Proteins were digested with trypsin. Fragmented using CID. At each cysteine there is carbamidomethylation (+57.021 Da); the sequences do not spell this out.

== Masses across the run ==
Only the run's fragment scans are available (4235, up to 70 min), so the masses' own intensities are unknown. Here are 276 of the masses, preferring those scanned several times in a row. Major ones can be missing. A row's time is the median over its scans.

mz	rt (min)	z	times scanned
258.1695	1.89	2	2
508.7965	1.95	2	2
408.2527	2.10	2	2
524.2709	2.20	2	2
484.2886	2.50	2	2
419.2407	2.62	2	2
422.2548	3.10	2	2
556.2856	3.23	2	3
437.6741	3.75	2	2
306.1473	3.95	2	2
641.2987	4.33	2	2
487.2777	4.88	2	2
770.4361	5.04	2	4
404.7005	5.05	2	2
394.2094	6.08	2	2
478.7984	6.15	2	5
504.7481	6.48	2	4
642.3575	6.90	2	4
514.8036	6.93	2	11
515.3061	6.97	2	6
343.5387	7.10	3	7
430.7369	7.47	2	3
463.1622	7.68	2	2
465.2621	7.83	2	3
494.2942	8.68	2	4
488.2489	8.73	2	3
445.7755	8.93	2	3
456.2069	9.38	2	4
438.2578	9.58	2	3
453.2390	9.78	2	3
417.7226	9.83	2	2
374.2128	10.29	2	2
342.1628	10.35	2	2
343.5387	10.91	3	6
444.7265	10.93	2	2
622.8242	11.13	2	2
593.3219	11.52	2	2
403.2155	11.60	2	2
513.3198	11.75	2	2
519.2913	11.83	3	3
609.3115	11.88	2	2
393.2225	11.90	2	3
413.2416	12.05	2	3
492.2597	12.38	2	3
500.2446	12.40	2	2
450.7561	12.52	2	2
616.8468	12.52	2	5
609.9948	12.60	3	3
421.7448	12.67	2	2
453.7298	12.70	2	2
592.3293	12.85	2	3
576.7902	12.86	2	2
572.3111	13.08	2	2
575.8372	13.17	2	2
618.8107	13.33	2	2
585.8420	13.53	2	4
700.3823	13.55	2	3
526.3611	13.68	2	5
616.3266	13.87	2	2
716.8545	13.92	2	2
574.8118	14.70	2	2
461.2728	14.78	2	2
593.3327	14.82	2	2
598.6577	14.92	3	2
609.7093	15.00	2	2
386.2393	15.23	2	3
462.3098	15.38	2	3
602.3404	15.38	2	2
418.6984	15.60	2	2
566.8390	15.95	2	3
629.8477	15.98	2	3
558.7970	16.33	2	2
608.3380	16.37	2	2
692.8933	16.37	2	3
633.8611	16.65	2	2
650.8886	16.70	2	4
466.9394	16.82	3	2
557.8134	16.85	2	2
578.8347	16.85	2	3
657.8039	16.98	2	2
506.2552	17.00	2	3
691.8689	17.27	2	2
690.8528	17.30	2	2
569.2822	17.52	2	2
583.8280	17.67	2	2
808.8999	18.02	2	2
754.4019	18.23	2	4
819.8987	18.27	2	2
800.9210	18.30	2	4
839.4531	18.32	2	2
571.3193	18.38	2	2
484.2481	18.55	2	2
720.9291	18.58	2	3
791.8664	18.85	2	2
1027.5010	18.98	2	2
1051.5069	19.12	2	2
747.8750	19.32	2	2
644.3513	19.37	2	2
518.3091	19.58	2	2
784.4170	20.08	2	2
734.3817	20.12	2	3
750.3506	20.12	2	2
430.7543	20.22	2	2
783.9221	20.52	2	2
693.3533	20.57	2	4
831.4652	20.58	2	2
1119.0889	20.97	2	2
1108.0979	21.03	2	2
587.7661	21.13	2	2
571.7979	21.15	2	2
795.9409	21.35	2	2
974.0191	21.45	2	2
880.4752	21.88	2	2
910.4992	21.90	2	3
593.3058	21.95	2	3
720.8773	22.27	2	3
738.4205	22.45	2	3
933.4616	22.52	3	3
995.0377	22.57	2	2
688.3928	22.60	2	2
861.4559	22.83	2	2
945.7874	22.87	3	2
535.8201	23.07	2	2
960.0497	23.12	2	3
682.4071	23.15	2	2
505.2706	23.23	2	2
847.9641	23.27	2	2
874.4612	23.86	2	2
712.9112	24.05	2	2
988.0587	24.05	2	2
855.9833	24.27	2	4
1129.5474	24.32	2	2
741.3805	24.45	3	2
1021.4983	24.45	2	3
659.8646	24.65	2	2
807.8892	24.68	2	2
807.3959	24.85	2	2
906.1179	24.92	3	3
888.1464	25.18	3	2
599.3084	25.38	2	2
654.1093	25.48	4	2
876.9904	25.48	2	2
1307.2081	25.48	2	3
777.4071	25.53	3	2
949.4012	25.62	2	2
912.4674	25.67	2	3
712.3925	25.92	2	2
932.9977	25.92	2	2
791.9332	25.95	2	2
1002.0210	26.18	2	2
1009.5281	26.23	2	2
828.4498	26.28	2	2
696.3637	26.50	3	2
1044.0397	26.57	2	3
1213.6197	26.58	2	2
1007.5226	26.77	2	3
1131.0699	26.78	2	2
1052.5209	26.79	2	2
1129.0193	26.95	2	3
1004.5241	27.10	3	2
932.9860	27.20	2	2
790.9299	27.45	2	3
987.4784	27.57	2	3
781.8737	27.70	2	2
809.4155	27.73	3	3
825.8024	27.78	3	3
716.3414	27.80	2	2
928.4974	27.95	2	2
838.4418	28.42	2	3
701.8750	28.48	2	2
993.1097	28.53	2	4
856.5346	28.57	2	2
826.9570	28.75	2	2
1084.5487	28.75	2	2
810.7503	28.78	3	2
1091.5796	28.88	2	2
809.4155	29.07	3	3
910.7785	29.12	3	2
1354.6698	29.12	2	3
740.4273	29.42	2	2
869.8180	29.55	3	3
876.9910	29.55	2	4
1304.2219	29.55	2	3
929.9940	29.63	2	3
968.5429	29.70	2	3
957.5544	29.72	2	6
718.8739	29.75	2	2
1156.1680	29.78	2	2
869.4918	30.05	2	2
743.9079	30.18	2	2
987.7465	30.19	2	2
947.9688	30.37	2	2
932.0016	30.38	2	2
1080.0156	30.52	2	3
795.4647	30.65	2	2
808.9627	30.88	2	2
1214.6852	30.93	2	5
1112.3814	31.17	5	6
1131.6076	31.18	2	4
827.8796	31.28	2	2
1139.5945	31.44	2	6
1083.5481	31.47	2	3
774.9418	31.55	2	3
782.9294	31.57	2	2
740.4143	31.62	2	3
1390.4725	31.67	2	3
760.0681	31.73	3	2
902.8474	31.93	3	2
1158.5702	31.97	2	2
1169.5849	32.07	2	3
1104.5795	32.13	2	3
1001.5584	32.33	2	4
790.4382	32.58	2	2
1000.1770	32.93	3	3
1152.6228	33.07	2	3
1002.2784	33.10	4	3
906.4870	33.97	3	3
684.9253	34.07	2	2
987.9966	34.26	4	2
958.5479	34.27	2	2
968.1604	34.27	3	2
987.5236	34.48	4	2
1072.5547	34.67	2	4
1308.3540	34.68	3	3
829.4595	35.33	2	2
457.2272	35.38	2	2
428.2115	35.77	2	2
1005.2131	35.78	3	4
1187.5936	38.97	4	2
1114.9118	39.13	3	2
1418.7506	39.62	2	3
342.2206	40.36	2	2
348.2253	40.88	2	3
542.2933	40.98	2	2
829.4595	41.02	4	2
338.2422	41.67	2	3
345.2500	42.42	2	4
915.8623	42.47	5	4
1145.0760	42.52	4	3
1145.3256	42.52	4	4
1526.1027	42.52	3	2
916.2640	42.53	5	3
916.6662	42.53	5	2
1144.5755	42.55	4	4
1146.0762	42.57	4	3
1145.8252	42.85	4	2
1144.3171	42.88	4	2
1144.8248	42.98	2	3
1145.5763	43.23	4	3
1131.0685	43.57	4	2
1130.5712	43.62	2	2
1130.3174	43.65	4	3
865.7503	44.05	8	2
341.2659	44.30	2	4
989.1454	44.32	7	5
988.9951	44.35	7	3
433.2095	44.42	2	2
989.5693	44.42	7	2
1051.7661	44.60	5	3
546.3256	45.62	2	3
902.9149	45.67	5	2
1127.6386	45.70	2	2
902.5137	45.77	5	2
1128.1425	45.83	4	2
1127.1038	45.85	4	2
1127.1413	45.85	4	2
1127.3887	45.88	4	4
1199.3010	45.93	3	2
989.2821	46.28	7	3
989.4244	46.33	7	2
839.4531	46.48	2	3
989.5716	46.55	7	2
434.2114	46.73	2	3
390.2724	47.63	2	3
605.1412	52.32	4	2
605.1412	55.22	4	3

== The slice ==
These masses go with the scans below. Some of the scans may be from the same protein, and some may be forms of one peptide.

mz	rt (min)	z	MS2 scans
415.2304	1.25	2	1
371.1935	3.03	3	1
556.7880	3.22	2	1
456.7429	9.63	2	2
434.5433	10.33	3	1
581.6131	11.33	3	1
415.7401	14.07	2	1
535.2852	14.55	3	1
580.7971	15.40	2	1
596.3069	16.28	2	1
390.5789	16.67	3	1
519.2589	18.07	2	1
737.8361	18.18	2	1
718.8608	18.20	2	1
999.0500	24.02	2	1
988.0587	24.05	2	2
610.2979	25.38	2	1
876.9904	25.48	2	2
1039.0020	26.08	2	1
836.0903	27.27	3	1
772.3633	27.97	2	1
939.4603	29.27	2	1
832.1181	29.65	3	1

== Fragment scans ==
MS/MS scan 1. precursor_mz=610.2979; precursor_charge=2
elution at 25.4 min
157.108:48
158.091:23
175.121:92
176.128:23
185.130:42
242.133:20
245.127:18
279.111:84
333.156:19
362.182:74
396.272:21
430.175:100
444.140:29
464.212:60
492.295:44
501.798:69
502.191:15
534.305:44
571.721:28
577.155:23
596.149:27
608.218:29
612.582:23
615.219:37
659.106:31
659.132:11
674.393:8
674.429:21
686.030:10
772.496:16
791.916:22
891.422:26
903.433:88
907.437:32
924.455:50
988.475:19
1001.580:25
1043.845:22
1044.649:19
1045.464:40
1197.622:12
Marked peaks: y1-H2O = 157.108; y1-NH3 = 158.091; y1 = 175.121; b2 = 279.111; int. FGQ = 333.156; y3-NH3 = 362.182; y4 = 492.295; b5 = 615.219; y8-NH3 = 924.455; b8 = 988.475; b9 = 1045.464
Proposed peptide: MFGQELLFGR plus a sodium ion in place of a proton (+21.982 Da), site not determined
How sure: probable, 90%

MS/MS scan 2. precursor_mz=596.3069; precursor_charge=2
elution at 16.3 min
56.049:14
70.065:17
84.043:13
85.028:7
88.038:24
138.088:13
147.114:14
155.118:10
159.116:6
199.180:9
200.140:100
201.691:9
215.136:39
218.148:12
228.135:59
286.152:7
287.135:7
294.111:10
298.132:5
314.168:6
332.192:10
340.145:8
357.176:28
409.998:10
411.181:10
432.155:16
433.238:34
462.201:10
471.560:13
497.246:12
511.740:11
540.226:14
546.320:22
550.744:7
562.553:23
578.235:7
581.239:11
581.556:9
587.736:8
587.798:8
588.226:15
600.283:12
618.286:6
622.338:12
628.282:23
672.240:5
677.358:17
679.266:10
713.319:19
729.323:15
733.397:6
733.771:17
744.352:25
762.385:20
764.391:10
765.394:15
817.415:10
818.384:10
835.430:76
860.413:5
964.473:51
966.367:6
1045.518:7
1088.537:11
Marked peaks: imm(E-H2O) = 84.043; y1 = 147.114; a2 = 200.140; int. IT = 215.136; y2 = 218.148; b2 = 228.135; int. TNA = 287.135; int. LEA = 314.168; y3 = 332.192; b3-NH3 = 340.145; b3 = 357.176; b4-NH3 = 411.181; y4 = 433.238; y5 = 546.320; p-NH3++ = 587.798; b6-H2O = 628.282; y6 = 677.358; y7 = 764.391; y8-H2O = 817.415; y8 = 835.430; b8 = 860.413; y9 = 964.473
Proposed peptide: NLEASMITNAK
How sure: confident, 99%

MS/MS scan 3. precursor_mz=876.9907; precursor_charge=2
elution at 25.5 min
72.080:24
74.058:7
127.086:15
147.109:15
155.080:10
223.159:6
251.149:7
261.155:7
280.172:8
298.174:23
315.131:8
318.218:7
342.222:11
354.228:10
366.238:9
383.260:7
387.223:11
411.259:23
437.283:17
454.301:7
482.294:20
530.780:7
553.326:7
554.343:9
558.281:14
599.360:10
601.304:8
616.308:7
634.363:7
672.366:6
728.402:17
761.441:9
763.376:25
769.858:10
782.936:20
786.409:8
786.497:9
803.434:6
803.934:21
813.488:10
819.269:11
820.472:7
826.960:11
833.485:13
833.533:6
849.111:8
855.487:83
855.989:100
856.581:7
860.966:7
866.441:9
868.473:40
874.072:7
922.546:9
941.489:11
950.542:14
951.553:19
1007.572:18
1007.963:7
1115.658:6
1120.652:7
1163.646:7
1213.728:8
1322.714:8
Marked peaks: y6-H2O = 728.402; y7-NH3 = 786.409; y7 = 803.434; b6 = 813.488; p-NH3++ = 868.473; a7 = 922.546; b7 = 950.542; b8 = 1007.572
Proposed peptide: MLWRILHGNTLSRR
How sure: possible, 60%
Not ruled out: something unlisted - possible, 40%

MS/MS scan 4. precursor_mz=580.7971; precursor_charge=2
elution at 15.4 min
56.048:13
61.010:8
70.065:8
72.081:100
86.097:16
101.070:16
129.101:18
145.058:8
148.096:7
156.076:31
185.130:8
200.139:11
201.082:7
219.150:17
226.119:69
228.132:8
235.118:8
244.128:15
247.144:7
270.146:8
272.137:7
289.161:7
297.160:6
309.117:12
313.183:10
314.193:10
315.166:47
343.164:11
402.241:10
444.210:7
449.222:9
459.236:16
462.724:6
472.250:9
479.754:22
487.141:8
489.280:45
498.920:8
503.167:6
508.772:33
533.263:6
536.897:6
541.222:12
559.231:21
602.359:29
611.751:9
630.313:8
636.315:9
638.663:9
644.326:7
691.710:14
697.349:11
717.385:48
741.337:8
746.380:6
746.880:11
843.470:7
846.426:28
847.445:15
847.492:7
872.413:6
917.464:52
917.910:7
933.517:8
Marked peaks: imm(V) = 72.081; imm(L/I) = 86.097; b2 = 145.058; int. IN-CO = 200.139; b3-H2O = 226.119; int. IN = 228.132; b3 = 244.128; y2-NH3 = 272.137; y2 = 289.161; b4-H2O = 297.160; b4 = 315.166; y3 = 402.241; b5 = 444.210; y8++ = 459.236; y4-NH3 = 472.250; y4 = 489.280; y9++ = 508.772; b6-H2O = 541.222; b6 = 559.231; y5 = 602.359; y6 = 717.385; b8-H2O = 741.337; y7 = 846.426; y8 = 917.464
Proposed peptide: GSVAEDISINR
How sure: confident, 99%

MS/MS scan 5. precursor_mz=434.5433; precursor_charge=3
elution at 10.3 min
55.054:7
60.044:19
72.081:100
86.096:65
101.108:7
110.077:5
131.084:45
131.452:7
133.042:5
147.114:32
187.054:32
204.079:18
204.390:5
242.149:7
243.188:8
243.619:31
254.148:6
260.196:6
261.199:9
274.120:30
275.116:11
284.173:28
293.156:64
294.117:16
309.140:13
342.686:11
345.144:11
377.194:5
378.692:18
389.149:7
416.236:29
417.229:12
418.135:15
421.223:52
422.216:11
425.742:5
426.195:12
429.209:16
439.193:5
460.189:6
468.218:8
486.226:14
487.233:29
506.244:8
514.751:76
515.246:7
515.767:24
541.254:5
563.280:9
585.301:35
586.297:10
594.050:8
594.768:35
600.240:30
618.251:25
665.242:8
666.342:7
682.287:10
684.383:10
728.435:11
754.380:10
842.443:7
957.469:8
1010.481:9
Marked peaks: imm(S) = 60.044; imm(V) = 72.081; imm(K) = 101.108; y1 = 147.114; y4++ = 243.619; y2 = 284.173; y5++ = 293.156; int. VDSH = 439.193; y4-H2O = 468.218; y4 = 486.226; y5 = 585.301
Proposed peptide: APKM[Oxidation]ESGVDSHK
How sure: likely, 70%
Not ruled out: something unlisted - unlikely, 30%

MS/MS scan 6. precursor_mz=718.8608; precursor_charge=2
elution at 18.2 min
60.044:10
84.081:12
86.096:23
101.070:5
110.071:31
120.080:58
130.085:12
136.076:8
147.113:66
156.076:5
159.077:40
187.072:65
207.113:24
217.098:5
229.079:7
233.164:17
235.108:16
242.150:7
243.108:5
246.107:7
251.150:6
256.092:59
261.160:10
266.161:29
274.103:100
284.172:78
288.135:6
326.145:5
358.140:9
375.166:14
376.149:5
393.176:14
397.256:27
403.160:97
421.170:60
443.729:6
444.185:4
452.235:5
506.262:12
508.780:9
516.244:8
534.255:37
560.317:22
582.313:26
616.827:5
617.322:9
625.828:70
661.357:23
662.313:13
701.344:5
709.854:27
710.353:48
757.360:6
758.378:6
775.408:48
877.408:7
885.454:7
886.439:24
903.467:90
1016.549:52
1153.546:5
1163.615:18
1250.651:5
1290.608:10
Marked peaks: imm(S) = 60.044; imm(K-NH3) = 84.081; imm(L/I) = 86.096; imm(Q) = 101.070; imm(H) = 110.071; imm(F) = 120.080; y1-NH3 = 130.085; imm(Y) = 136.076; y1 = 147.113; a2 = 159.077; b2 = 187.072; int. SF-CO = 207.113; int. SF-H2O = 217.098; int. FI-CO = 233.164; int. SF = 235.108; int. IQ = 242.150; int. QN = 243.108; a3 = 246.107; int. LH = 251.150; b3-H2O = 256.092; int. FI = 261.160; y2-H2O = 266.161; b3 = 274.103; y2 = 284.172; a4 = 393.176; y3 = 397.256; b4-H2O = 403.160; b4 = 421.170; y7++ = 452.235; a5 = 506.262; y8++ = 508.780; b5-H2O = 516.244; b5 = 534.255; y4 = 560.317; y9++ = 582.313; y10-H2O++ = 616.827; y10-NH3++ = 617.322; y10++ = 625.828; b6 = 662.313; p-H2O++ = 709.854; p-NH3++ = 710.353; y6-NH3 = 758.378; y6 = 775.408; b8 = 877.408; y7-H2O = 885.454; y7-NH3 = 886.439; y7 = 903.467; y8 = 1016.549; b10 = 1153.546; y9 = 1163.615; y10 = 1250.651; b11 = 1290.608
Proposed peptide: DASFIQNTYLHK
How sure: confident, 99%

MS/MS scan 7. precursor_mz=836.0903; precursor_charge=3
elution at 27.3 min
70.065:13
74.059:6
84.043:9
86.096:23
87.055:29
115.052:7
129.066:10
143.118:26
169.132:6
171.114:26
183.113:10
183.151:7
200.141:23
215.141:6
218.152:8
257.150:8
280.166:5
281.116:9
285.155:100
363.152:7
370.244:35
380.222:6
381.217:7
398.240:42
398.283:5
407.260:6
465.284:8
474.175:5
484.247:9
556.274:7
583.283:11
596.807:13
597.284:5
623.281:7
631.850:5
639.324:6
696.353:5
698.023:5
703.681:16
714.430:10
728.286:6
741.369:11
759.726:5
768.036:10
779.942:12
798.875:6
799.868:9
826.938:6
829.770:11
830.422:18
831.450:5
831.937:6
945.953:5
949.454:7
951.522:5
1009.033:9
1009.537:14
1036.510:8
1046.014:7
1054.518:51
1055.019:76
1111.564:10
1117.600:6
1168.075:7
Marked peaks: imm(P) = 70.065; y1++ = 74.059; imm(Q-NH3) = 84.043; imm(L/I) = 86.096; imm(N) = 87.055; a2 = 143.118; b2 = 171.114; y2-H2O = 200.141; y2 = 218.152; b3 = 285.155; a4 = 370.244; b4-H2O = 380.222; b4-NH3 = 381.217; b4 = 398.240; y6 = 696.353; y14++ = 798.875; p-H2O+++ = 829.770; y17++ = 949.454; y19-NH3++ = 1046.014; y19++ = 1054.518; y19++ isotope = 1055.019; y21++ = 1168.075
Proposed peptide: GLNIPLSTLLSSTQSCHYSIDAK at M+1
How sure: possible, 50%
Not ruled out: something unlisted - possible, 50%

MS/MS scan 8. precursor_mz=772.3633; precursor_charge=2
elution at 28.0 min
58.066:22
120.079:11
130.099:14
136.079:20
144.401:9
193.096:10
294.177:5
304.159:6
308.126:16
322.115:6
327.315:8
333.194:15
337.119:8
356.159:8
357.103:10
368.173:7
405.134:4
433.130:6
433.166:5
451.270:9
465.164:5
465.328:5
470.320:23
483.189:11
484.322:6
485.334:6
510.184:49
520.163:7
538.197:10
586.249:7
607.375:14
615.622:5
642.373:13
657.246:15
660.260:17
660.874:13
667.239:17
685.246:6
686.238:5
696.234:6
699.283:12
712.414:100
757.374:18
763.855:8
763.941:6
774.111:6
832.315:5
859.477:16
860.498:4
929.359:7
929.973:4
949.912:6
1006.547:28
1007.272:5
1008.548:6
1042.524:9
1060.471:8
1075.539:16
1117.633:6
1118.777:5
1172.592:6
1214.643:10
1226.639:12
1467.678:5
Marked peaks: imm(F) = 120.079; b4-H2O = 357.103; int. DGYF = 483.189; y4 = 484.322; b5-H2O = 520.163; a6 = 657.246; b6-H2O = 667.239; b6 = 685.246; y6 = 712.414; p-NH3++ = 763.855; b7 = 832.315; y7 = 859.477; b8 = 929.359; y8 = 1006.547; y10 = 1226.639
Proposed peptide: SDDGYFFPMPVIR
How sure: confident, 99%

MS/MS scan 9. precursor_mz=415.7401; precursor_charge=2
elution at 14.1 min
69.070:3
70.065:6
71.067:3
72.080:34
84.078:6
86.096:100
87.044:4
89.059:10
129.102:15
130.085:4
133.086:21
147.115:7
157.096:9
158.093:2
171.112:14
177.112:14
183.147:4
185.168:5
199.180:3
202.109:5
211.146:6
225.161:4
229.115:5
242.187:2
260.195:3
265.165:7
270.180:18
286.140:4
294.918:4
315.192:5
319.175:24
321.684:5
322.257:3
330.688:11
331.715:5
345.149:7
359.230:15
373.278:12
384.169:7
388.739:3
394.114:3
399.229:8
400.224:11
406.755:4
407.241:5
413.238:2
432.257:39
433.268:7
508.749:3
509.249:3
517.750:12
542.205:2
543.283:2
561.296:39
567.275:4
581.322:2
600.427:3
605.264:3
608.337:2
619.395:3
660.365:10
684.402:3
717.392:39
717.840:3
Marked peaks: imm(V) = 72.080; imm(L/I) = 86.096; int. GV-CO = 129.102; int. GV = 157.096; y1-NH3 = 158.093; b2 = 171.112; a3 = 242.187; b3 = 270.180; int. GVE = 286.140; y3 = 319.175; y6-H2O++ = 321.684; y6++ = 330.688; b4 = 399.229; y4 = 432.257; y5-H2O = 543.283; y5 = 561.296; b6-H2O = 581.322; y6 = 660.365; y7 = 717.392
Proposed peptide: IGVELSGR
How sure: confident, 98%

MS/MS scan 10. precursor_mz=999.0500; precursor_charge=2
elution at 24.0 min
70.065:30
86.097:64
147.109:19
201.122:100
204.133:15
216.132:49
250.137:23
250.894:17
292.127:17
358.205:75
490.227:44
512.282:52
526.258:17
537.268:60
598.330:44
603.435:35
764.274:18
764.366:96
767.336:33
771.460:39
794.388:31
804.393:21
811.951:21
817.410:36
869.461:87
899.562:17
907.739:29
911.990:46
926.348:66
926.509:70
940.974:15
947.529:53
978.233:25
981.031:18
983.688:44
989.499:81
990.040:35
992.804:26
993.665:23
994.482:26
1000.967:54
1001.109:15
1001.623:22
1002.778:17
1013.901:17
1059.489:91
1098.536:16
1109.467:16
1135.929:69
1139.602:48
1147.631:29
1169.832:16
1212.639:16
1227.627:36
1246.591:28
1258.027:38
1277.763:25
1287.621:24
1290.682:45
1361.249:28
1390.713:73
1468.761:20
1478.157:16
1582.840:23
Marked peaks: none made
Proposed peptide: none found

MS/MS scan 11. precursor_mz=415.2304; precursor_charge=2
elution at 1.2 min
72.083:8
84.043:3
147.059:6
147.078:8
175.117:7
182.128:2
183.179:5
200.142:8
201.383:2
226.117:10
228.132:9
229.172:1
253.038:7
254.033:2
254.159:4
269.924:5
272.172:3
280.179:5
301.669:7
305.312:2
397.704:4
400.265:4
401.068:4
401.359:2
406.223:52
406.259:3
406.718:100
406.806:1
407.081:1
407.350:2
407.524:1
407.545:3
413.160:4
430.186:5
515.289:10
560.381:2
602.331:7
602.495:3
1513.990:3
Marked peaks: imm(V) = 72.083; imm(Q-NH3) = 84.043; y1 = 175.117; a2 = 200.142; b2 = 228.132; y2-H2O = 254.159; y2 = 272.172; y5++ = 301.669; y3 = 400.265; p-H2O++ = 406.223; p-NH3++ = 406.718; b4-NH3 = 413.160; b4 = 430.186; y4 = 515.289; y5 = 602.331
Proposed peptide: QVSDKPR
How sure: confident, 98%

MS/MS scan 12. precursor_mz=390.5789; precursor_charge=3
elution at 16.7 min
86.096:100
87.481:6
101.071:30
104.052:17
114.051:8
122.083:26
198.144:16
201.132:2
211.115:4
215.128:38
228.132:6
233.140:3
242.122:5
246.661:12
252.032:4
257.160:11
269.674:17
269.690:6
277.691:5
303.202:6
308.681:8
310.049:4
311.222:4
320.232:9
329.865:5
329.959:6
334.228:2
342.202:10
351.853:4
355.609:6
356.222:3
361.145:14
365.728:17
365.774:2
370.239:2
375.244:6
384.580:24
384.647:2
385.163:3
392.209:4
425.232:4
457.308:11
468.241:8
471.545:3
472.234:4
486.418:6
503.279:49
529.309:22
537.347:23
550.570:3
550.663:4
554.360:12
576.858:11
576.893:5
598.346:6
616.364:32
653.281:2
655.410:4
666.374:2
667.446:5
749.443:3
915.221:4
Marked peaks: imm(L/I) = 86.096; a1 = 101.071; int. VQ = 228.132; b2 = 257.160; b5++ = 277.691; y5++ = 308.681; b6++ = 334.228; int. IEV = 342.202; y6-H2O++ = 356.222; b3 = 370.239; p-H2O+++ = 384.580; y4 = 503.279; b5-NH3 = 537.347; b5 = 554.360; y5-H2O = 598.346; y5 = 616.364; b6 = 667.446
Proposed peptide: QKLALIEVQK
How sure: possible, 60%
Not ruled out: something unlisted - possible, 40%

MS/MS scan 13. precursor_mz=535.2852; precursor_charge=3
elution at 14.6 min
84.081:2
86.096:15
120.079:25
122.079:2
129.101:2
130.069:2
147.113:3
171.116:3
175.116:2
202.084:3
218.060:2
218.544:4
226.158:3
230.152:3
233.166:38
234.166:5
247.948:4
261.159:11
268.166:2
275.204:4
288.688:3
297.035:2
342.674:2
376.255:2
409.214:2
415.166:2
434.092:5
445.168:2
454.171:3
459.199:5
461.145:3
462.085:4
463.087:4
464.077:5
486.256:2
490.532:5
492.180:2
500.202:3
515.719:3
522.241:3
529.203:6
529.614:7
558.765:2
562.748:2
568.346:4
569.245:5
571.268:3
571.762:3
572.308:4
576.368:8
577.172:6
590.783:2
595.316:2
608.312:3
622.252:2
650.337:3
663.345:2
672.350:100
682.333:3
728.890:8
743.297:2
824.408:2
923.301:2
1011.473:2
Marked peaks: imm(K-NH3) = 84.081; imm(L/I) = 86.096; imm(F) = 120.079; y1-H2O = 129.101; y1 = 147.113; a2 = 233.166; b2 = 261.159; y2 = 275.204; y5++ = 288.688; y3 = 376.255; p-NH3+++ = 529.614; y5 = 576.368; y13-H2O++ = 663.345; y13++ = 672.350; y14++ = 728.890
Proposed peptide: FLGGSHDNSISLTKK
How sure: probable, 90%

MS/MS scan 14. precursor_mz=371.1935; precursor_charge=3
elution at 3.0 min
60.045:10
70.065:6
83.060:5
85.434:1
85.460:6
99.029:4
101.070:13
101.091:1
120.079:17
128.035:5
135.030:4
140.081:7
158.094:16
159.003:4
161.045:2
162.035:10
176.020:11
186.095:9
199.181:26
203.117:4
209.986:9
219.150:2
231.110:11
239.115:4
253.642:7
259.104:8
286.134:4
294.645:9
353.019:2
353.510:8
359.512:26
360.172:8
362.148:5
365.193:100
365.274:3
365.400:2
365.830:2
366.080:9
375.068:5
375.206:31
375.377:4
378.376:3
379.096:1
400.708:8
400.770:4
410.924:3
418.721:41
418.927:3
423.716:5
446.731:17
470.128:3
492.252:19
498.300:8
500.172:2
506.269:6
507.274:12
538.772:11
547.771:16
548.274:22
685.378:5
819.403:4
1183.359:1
Marked peaks: imm(S) = 60.045; imm(P) = 70.065; a1 = 101.070; imm(F) = 120.079; y1-NH3 = 158.094; y4++ = 253.642; b2-NH3 = 259.104; b5-H2O++ = 294.645; p-H2O+++ = 365.193; y6++ = 375.206; y7++ = 418.721; y8++ = 492.252; y4 = 506.269; y7-NH3 = 819.403
Proposed peptide: QFSSRPAYR
How sure: probable, 95%

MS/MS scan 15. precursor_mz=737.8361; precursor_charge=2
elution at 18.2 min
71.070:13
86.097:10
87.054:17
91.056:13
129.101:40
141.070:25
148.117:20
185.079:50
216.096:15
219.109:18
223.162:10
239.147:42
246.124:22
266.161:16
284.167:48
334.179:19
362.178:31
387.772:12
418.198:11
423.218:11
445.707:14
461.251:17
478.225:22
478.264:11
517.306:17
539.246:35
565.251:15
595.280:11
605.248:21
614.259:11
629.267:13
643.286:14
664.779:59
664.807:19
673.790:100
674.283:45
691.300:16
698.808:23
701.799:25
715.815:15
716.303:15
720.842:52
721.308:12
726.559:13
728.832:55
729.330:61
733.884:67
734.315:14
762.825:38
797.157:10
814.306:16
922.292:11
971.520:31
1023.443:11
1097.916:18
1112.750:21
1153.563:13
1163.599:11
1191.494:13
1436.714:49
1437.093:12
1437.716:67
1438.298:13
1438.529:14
Marked peaks: none made
Proposed peptide: not identified

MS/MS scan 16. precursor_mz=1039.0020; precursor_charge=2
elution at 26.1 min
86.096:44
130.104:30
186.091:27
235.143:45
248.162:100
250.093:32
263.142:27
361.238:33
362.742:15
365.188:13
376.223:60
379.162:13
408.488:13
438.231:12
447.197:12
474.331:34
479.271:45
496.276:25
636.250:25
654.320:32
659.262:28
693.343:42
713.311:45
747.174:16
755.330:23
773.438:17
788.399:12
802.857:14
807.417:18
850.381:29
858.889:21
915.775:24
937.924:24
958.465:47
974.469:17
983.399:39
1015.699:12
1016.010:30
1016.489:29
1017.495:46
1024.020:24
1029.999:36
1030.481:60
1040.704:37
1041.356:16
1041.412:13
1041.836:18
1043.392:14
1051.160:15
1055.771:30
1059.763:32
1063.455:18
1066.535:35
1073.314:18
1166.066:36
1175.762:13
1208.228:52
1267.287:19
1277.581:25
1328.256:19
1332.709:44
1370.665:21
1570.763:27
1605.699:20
Marked peaks: imm(L/I) = 86.096; a2 = 235.143; y2 = 248.162; b2 = 263.142; y3 = 361.238; b3 = 376.223; y4 = 474.331; y8 = 958.465; p-H2O++ = 1029.999; p-NH3++ = 1030.481; y14 = 1570.763
Proposed peptide: VYLMNSPNTVFPSDIITK, carrying a calcium ion in place of two protons (+37.947 Da) at an undetermined site
How sure: possible, 40%
Not ruled out: something unlisted - possible, 60%

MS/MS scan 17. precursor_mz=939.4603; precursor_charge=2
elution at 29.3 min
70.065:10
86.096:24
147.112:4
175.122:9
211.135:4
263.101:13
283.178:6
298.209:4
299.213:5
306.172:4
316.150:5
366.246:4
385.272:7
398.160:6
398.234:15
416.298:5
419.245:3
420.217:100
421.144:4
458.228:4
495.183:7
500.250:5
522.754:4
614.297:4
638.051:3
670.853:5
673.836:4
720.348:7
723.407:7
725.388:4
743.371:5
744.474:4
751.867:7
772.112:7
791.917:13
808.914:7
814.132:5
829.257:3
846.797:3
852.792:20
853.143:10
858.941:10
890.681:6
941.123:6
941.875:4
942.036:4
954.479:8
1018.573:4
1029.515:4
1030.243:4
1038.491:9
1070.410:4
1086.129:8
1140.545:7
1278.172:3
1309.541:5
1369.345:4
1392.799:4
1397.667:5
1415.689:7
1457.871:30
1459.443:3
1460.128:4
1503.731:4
Marked peaks: imm(L/I) = 86.096; y1 = 175.122; b2 = 263.101; y3 = 416.298; b7 = 720.348; y13++ = 751.867; y7-H2O = 954.479; y8 = 1029.515; y9-H2O = 1140.545; y12-H2O = 1397.667; y12 = 1415.689
Proposed peptide: FDISGSLEGYMDFLKR
How sure: probable, 90%

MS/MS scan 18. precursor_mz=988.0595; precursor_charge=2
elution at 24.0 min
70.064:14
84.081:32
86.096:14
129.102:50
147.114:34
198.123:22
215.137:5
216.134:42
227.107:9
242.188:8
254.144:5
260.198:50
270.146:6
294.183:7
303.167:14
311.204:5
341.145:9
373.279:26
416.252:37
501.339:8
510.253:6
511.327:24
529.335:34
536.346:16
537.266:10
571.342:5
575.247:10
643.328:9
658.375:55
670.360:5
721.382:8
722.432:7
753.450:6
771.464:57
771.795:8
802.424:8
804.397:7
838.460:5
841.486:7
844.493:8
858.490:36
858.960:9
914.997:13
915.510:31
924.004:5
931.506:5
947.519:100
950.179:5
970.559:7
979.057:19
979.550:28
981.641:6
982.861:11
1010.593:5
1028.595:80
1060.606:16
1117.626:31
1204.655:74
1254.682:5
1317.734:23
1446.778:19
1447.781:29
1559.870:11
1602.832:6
Marked peaks: imm(P) = 70.064; imm(K-NH3) = 84.081; imm(L/I) = 86.096; y1-H2O = 129.102; y1 = 147.114; int. SK-H2O = 198.123; int. SK = 216.134; y2-H2O = 242.188; y2 = 260.198; b3-H2O = 270.146; int. SSK = 303.167; int. PEN = 341.145; y3 = 373.279; b4 = 416.252; a5 = 501.339; b5-H2O = 511.327; b5 = 529.335; y4 = 536.346; int. PENAY = 575.247; b6 = 658.375; b7-H2O = 753.450; b7 = 771.464; y15++ = 844.493; b8 = 858.490; b17++ = 914.997; b9 = 915.510; y17++ = 931.506; y8 = 947.519; p-H2O++ = 979.057; p-NH3++ = 979.550; b10-H2O = 1010.593; b10 = 1028.595; y9 = 1060.606; y10 = 1117.626; y11 = 1204.655; b12 = 1254.682; y12 = 1317.734; y13 = 1446.778; y13 isotope = 1447.781; y14 = 1559.870; b15 = 1602.832
Proposed peptide: LSSKLEISGLPENAYLLK
How sure: confident, 99%

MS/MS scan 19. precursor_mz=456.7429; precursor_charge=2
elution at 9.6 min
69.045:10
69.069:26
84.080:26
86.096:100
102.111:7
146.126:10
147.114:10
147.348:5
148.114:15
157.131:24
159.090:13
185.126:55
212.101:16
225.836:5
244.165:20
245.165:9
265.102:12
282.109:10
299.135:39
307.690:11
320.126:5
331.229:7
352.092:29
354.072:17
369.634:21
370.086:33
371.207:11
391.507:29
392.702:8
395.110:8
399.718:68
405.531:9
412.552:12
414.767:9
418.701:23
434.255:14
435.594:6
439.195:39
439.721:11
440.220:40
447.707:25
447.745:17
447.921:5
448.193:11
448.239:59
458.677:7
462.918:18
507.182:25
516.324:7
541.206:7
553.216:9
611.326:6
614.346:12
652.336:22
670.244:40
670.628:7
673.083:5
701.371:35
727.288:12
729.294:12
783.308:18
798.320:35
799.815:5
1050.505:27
Marked peaks: imm(K-NH3) = 84.080; imm(L/I) = 86.096; y1 = 147.114; b2 = 212.101; b3-NH3 = 282.109; b3 = 299.135; y3 = 331.229; y8++ = 399.718; p-H2O++ = 447.745; y6 = 614.346; y7 = 701.371
Proposed peptide: NPSPADLAK
How sure: probable, 95%

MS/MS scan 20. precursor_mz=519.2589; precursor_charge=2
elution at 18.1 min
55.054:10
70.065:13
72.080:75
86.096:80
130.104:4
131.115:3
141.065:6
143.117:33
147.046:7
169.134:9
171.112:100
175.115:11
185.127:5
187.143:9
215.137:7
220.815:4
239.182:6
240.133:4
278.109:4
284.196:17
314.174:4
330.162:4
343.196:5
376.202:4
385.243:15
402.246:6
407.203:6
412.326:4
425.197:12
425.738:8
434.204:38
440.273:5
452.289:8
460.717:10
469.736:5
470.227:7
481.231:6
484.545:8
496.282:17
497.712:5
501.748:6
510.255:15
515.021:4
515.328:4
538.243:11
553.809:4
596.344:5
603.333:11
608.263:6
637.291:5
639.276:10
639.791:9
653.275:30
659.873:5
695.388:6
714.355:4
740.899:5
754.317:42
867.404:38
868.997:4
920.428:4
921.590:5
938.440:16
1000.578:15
Marked peaks: imm(V) = 72.080; imm(L/I) = 86.096; a2 = 143.117; b2 = 171.112; y1 = 175.115; int. AL = 185.127; int. LT-CO = 187.143; int. LT = 215.137; b3 = 284.196; int. LTD = 330.162; b4 = 385.243; y3 = 407.203; y7-H2O++ = 425.197; y7++ = 434.204; y8-H2O++ = 460.717; p-H2O++ = 510.255; y4 = 538.243; y5 = 653.275; b7-H2O = 714.355; y6 = 754.317; y7 = 867.404; y8-H2O = 920.428; y8 = 938.440
Proposed peptide: VALTDMTMR
How sure: confident, 99%

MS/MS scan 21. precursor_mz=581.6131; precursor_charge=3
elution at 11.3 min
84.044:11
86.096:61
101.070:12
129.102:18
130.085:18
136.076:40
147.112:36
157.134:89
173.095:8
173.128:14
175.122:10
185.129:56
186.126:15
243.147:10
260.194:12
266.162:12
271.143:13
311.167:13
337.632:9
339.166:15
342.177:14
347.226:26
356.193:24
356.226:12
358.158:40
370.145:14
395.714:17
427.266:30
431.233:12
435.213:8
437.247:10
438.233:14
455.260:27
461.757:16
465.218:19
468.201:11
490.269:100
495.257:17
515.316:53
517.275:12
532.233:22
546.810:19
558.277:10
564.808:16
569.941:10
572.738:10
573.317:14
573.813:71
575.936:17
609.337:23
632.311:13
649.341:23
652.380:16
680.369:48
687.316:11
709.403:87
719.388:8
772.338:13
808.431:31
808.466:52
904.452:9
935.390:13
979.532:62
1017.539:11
Marked peaks: imm(Q-NH3) = 84.044; imm(Q) = 101.070; imm(Y) = 136.076; y1 = 175.122; b6++ = 358.158; y7-H2O++ = 395.714; y3 = 437.247; b8++ = 468.201; b9++ = 532.233; p-NH3+++ = 575.936; y5 = 609.337; y6 = 680.369; b7 = 772.338; y7 = 808.431; b8 = 935.390
Proposed peptide: SDNRNQGYQATAYVR
How sure: confident, 99%
Likely interfering peptide: ALGNVGHPASIK, 2+, precursor 582.33. Ions: y1 = 147.112; b2 = 185.129; y3 = 347.226; b4 = 356.193; b5 = 455.260; y5 = 515.316; b7 = 649.341; y6 = 652.380; y7 = 709.403; y8 = 808.466; y10 = 979.532; b11 = 1017.539

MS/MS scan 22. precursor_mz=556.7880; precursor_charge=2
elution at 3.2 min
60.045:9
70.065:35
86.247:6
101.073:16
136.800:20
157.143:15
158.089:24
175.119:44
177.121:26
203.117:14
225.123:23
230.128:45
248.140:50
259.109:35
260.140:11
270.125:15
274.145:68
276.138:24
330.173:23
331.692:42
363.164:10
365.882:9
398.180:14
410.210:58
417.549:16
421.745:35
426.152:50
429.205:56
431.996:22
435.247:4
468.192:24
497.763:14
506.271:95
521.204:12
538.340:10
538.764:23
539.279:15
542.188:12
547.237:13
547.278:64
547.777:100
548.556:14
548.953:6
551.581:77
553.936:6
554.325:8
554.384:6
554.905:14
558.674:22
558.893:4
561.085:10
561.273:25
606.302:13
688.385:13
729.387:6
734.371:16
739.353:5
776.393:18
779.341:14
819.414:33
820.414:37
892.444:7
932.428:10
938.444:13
Marked peaks: imm(S) = 60.045; imm(P) = 70.065; a1 = 101.073; y1 = 175.119; a2 = 248.140; b2-NH3 = 259.109; b2 = 276.138; y5++ = 331.692; b3 = 363.164; y7-NH3++ = 410.210; y4 = 506.271; p-H2O++ = 547.278; p-NH3++ = 547.777; b5 = 606.302; y7-NH3 = 819.414; y7-NH3 isotope = 820.414
Proposed peptide: QFSSRPAYR at M+1
How sure: probable, 95%

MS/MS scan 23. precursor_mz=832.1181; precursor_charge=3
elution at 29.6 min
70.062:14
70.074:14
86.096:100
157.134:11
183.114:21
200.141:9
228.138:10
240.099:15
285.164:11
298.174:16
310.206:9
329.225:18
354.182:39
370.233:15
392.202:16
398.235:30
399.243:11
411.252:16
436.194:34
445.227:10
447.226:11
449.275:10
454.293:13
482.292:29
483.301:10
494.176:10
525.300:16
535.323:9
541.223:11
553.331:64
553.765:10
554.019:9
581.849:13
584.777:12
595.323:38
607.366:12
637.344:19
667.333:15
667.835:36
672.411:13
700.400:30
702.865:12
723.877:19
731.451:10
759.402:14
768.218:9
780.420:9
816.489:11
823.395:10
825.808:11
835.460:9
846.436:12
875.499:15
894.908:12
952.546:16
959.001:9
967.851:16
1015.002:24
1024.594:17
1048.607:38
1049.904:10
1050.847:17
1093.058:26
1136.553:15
Marked peaks: imm(P) = 70.062; imm(L/I) = 86.096; b5-H2O++ = 298.174; b9++ = 553.765; b11++ = 667.333; b12++ = 723.877; b6-NH3 = 759.402; y10 = 1048.607
Proposed peptide: EIKLEYTNDLNIPGLSLTFVSK
How sure: possible, 60%
Not ruled out: something unlisted - possible, 40%

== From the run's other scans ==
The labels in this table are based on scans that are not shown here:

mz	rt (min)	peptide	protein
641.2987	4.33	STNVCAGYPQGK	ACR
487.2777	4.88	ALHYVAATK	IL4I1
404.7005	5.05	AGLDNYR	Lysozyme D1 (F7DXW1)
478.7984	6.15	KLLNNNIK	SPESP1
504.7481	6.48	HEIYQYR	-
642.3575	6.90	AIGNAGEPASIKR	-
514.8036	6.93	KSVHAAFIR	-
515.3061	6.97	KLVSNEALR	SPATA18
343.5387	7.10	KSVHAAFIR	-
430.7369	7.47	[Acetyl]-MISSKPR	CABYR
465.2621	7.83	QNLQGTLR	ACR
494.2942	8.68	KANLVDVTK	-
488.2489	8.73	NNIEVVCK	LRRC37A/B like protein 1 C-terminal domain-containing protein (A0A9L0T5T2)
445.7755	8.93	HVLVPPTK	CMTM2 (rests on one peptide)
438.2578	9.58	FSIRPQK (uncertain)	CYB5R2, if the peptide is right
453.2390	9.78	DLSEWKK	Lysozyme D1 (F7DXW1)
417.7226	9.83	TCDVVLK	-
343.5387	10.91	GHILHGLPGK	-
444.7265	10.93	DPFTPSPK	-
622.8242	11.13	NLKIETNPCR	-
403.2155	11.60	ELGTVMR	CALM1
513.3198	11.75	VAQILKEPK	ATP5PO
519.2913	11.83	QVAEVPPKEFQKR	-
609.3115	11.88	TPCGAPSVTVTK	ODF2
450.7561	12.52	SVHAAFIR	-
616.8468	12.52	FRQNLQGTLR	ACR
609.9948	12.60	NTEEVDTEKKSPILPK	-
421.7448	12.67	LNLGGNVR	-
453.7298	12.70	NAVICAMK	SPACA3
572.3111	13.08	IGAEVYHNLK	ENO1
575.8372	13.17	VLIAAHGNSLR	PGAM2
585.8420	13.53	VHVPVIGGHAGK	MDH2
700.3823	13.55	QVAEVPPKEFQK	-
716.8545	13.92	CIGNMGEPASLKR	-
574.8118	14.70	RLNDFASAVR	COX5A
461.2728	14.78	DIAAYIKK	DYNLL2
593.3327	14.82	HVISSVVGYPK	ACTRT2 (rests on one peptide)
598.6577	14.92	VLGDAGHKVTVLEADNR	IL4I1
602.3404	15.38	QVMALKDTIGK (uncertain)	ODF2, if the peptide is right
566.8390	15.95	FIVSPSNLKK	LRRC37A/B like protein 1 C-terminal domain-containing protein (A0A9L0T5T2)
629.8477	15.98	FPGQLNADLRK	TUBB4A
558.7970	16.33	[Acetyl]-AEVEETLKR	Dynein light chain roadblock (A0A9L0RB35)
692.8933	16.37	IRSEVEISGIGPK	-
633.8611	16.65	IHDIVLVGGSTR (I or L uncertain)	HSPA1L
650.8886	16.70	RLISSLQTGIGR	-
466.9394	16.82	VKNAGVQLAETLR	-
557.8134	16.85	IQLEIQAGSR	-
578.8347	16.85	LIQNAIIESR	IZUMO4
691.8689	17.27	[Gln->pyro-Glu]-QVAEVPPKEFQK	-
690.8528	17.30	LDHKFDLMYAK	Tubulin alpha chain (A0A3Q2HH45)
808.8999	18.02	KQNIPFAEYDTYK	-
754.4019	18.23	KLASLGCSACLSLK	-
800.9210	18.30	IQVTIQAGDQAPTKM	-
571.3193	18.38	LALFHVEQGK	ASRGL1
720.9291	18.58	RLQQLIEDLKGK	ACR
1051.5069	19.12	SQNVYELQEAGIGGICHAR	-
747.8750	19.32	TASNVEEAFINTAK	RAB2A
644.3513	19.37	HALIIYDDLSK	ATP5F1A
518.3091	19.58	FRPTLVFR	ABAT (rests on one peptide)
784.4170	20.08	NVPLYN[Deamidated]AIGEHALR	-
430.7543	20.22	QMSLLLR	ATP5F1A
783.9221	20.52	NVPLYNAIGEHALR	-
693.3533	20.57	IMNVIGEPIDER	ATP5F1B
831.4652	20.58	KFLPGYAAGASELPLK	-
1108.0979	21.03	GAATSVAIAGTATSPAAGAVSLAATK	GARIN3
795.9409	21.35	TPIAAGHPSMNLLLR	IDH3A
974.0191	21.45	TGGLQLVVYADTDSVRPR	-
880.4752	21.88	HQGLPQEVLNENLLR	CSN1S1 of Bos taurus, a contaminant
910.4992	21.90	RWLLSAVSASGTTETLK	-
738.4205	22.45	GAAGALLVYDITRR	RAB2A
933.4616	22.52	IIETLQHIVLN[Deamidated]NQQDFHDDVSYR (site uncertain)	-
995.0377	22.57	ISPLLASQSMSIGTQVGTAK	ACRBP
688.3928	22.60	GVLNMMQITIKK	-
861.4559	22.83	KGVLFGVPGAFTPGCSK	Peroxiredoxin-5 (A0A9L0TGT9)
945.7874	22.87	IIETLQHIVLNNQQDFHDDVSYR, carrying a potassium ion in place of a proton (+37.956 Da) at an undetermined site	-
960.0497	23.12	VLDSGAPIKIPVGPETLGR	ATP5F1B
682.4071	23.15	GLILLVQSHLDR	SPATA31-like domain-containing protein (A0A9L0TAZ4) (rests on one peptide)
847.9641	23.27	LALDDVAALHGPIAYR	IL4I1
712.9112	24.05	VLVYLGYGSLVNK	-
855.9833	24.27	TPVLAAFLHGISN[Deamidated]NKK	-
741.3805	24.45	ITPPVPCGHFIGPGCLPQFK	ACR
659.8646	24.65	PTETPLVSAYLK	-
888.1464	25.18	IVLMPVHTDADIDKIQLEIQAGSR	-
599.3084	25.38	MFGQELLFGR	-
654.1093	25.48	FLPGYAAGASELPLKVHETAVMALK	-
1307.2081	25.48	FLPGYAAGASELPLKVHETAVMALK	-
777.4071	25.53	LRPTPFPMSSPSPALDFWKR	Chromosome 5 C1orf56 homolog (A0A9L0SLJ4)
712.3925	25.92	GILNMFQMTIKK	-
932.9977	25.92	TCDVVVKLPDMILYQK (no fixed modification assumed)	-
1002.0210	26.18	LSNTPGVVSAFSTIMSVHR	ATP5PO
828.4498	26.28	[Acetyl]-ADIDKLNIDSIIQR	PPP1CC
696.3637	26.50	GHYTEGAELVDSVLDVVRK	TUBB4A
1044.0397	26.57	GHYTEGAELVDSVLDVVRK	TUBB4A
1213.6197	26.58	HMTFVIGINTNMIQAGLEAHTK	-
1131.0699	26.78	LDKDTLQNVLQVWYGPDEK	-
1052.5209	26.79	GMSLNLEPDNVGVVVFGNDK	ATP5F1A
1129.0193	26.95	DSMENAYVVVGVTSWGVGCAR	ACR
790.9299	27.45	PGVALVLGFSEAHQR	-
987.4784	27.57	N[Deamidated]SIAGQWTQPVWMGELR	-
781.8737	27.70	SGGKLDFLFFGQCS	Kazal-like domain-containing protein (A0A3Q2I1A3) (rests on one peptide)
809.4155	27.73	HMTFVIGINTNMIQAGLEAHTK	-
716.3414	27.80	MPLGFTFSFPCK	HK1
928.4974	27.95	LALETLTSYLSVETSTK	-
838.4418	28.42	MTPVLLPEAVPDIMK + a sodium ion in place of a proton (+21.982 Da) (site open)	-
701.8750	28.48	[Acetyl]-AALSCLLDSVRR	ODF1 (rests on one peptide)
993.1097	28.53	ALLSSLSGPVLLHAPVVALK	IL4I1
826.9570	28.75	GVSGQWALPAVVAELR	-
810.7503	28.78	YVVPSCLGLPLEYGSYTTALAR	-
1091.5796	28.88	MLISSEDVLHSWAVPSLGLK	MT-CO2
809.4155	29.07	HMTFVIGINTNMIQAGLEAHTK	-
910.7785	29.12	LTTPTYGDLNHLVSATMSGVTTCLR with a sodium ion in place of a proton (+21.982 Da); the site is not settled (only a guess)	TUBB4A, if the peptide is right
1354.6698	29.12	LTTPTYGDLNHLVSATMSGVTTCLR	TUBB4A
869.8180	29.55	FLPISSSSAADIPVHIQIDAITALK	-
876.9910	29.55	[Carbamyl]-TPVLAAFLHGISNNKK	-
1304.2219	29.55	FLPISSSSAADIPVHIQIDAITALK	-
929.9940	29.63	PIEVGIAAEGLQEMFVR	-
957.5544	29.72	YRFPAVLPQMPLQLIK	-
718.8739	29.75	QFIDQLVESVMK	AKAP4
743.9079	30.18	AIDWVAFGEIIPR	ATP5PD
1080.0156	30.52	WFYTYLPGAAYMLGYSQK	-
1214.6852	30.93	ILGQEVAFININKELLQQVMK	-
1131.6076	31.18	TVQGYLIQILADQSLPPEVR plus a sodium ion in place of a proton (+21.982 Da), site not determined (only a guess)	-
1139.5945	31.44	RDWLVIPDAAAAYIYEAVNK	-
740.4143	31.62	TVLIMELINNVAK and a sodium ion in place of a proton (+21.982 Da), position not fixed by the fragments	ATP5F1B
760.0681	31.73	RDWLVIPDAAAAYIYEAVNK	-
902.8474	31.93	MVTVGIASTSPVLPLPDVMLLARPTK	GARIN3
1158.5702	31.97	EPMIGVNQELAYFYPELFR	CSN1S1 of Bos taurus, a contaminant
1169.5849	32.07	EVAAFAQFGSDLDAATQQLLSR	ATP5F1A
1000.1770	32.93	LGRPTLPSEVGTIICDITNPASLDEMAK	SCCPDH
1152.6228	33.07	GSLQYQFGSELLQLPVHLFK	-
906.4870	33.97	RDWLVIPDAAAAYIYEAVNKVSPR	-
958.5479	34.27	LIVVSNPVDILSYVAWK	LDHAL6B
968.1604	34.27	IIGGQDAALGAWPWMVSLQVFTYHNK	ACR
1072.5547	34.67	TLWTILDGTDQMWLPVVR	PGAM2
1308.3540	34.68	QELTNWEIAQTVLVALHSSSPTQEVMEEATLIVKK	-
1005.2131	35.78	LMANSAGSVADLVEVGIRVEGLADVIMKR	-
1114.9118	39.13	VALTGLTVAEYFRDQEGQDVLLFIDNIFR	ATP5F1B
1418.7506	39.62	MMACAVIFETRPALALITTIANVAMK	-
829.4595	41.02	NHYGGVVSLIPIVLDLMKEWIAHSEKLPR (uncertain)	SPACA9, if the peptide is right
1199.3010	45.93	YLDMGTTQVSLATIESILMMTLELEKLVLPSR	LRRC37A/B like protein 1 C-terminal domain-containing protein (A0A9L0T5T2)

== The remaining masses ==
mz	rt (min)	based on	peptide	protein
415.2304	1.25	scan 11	QVSDKPR	-
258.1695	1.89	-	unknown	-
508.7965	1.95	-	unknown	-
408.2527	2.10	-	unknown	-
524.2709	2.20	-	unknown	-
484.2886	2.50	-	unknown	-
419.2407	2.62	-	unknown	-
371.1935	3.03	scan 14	QFSSRPAYR	-
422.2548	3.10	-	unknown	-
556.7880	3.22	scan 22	QFSSRPAYR at M+1	-
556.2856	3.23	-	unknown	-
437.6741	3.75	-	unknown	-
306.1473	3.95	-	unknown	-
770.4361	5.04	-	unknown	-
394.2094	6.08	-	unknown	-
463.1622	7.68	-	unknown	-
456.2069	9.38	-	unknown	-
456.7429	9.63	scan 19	NPSPADLAK	-
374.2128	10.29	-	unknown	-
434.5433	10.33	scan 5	APKM[Oxidation]ESGVDSHK (uncertain)	-
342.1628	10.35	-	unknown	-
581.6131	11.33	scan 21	SDNRNQGYQATAYVR	-
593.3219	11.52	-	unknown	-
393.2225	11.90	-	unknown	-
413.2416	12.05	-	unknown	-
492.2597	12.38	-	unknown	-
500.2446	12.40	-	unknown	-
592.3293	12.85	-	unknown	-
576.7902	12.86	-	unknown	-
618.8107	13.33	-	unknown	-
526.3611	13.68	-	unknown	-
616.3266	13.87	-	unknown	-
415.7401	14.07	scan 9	IGVELSGR	-
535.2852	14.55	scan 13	FLGGSHDNSISLTKK	-
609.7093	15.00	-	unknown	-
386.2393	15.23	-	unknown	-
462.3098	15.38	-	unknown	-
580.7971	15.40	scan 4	GSVAEDISINR	-
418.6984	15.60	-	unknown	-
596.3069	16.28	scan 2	NLEASMITNAK	-
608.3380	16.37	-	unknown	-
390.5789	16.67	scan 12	QKLALIEVQK (uncertain)	-
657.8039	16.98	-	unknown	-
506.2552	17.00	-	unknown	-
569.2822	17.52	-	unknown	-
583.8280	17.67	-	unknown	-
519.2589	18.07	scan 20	VALTDMTMR	-
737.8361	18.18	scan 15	unknown	-
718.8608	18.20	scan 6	DASFIQNTYLHK	-
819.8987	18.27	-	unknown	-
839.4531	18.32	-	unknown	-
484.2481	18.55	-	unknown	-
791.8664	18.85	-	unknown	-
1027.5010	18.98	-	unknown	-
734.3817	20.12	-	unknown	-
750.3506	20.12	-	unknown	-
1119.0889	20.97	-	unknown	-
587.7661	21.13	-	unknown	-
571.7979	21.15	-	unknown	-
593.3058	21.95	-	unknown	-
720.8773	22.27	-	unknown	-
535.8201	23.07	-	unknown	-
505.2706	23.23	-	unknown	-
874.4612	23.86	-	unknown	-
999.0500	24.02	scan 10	unknown	-
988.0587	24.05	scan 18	LSSKLEISGLPENAYLLK	-
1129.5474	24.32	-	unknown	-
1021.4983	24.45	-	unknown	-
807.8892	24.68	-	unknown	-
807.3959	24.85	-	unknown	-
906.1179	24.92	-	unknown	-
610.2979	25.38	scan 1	MFGQELLFGR and a sodium ion in place of a proton (+21.982 Da), position not fixed by the fragments	-
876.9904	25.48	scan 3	MLWRILHGNTLSRR (uncertain)	-
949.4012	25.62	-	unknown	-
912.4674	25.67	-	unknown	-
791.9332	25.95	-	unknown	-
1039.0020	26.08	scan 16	VYLMNSPNTVFPSDIITK + a calcium ion in place of two protons (+37.947 Da) (site open) (only a guess)	-
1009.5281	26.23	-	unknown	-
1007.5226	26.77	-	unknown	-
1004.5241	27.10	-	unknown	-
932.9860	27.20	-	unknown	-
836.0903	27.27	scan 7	GLNIPLSTLLSSTQSCHYSIDAK at M+1 (uncertain)	-
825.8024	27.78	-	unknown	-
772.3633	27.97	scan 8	SDDGYFFPMPVIR	-
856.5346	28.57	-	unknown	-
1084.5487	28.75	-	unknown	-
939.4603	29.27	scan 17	FDISGSLEGYMDFLKR	-
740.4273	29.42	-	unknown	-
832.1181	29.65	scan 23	EIKLEYTNDLNIPGLSLTFVSK (uncertain)	-
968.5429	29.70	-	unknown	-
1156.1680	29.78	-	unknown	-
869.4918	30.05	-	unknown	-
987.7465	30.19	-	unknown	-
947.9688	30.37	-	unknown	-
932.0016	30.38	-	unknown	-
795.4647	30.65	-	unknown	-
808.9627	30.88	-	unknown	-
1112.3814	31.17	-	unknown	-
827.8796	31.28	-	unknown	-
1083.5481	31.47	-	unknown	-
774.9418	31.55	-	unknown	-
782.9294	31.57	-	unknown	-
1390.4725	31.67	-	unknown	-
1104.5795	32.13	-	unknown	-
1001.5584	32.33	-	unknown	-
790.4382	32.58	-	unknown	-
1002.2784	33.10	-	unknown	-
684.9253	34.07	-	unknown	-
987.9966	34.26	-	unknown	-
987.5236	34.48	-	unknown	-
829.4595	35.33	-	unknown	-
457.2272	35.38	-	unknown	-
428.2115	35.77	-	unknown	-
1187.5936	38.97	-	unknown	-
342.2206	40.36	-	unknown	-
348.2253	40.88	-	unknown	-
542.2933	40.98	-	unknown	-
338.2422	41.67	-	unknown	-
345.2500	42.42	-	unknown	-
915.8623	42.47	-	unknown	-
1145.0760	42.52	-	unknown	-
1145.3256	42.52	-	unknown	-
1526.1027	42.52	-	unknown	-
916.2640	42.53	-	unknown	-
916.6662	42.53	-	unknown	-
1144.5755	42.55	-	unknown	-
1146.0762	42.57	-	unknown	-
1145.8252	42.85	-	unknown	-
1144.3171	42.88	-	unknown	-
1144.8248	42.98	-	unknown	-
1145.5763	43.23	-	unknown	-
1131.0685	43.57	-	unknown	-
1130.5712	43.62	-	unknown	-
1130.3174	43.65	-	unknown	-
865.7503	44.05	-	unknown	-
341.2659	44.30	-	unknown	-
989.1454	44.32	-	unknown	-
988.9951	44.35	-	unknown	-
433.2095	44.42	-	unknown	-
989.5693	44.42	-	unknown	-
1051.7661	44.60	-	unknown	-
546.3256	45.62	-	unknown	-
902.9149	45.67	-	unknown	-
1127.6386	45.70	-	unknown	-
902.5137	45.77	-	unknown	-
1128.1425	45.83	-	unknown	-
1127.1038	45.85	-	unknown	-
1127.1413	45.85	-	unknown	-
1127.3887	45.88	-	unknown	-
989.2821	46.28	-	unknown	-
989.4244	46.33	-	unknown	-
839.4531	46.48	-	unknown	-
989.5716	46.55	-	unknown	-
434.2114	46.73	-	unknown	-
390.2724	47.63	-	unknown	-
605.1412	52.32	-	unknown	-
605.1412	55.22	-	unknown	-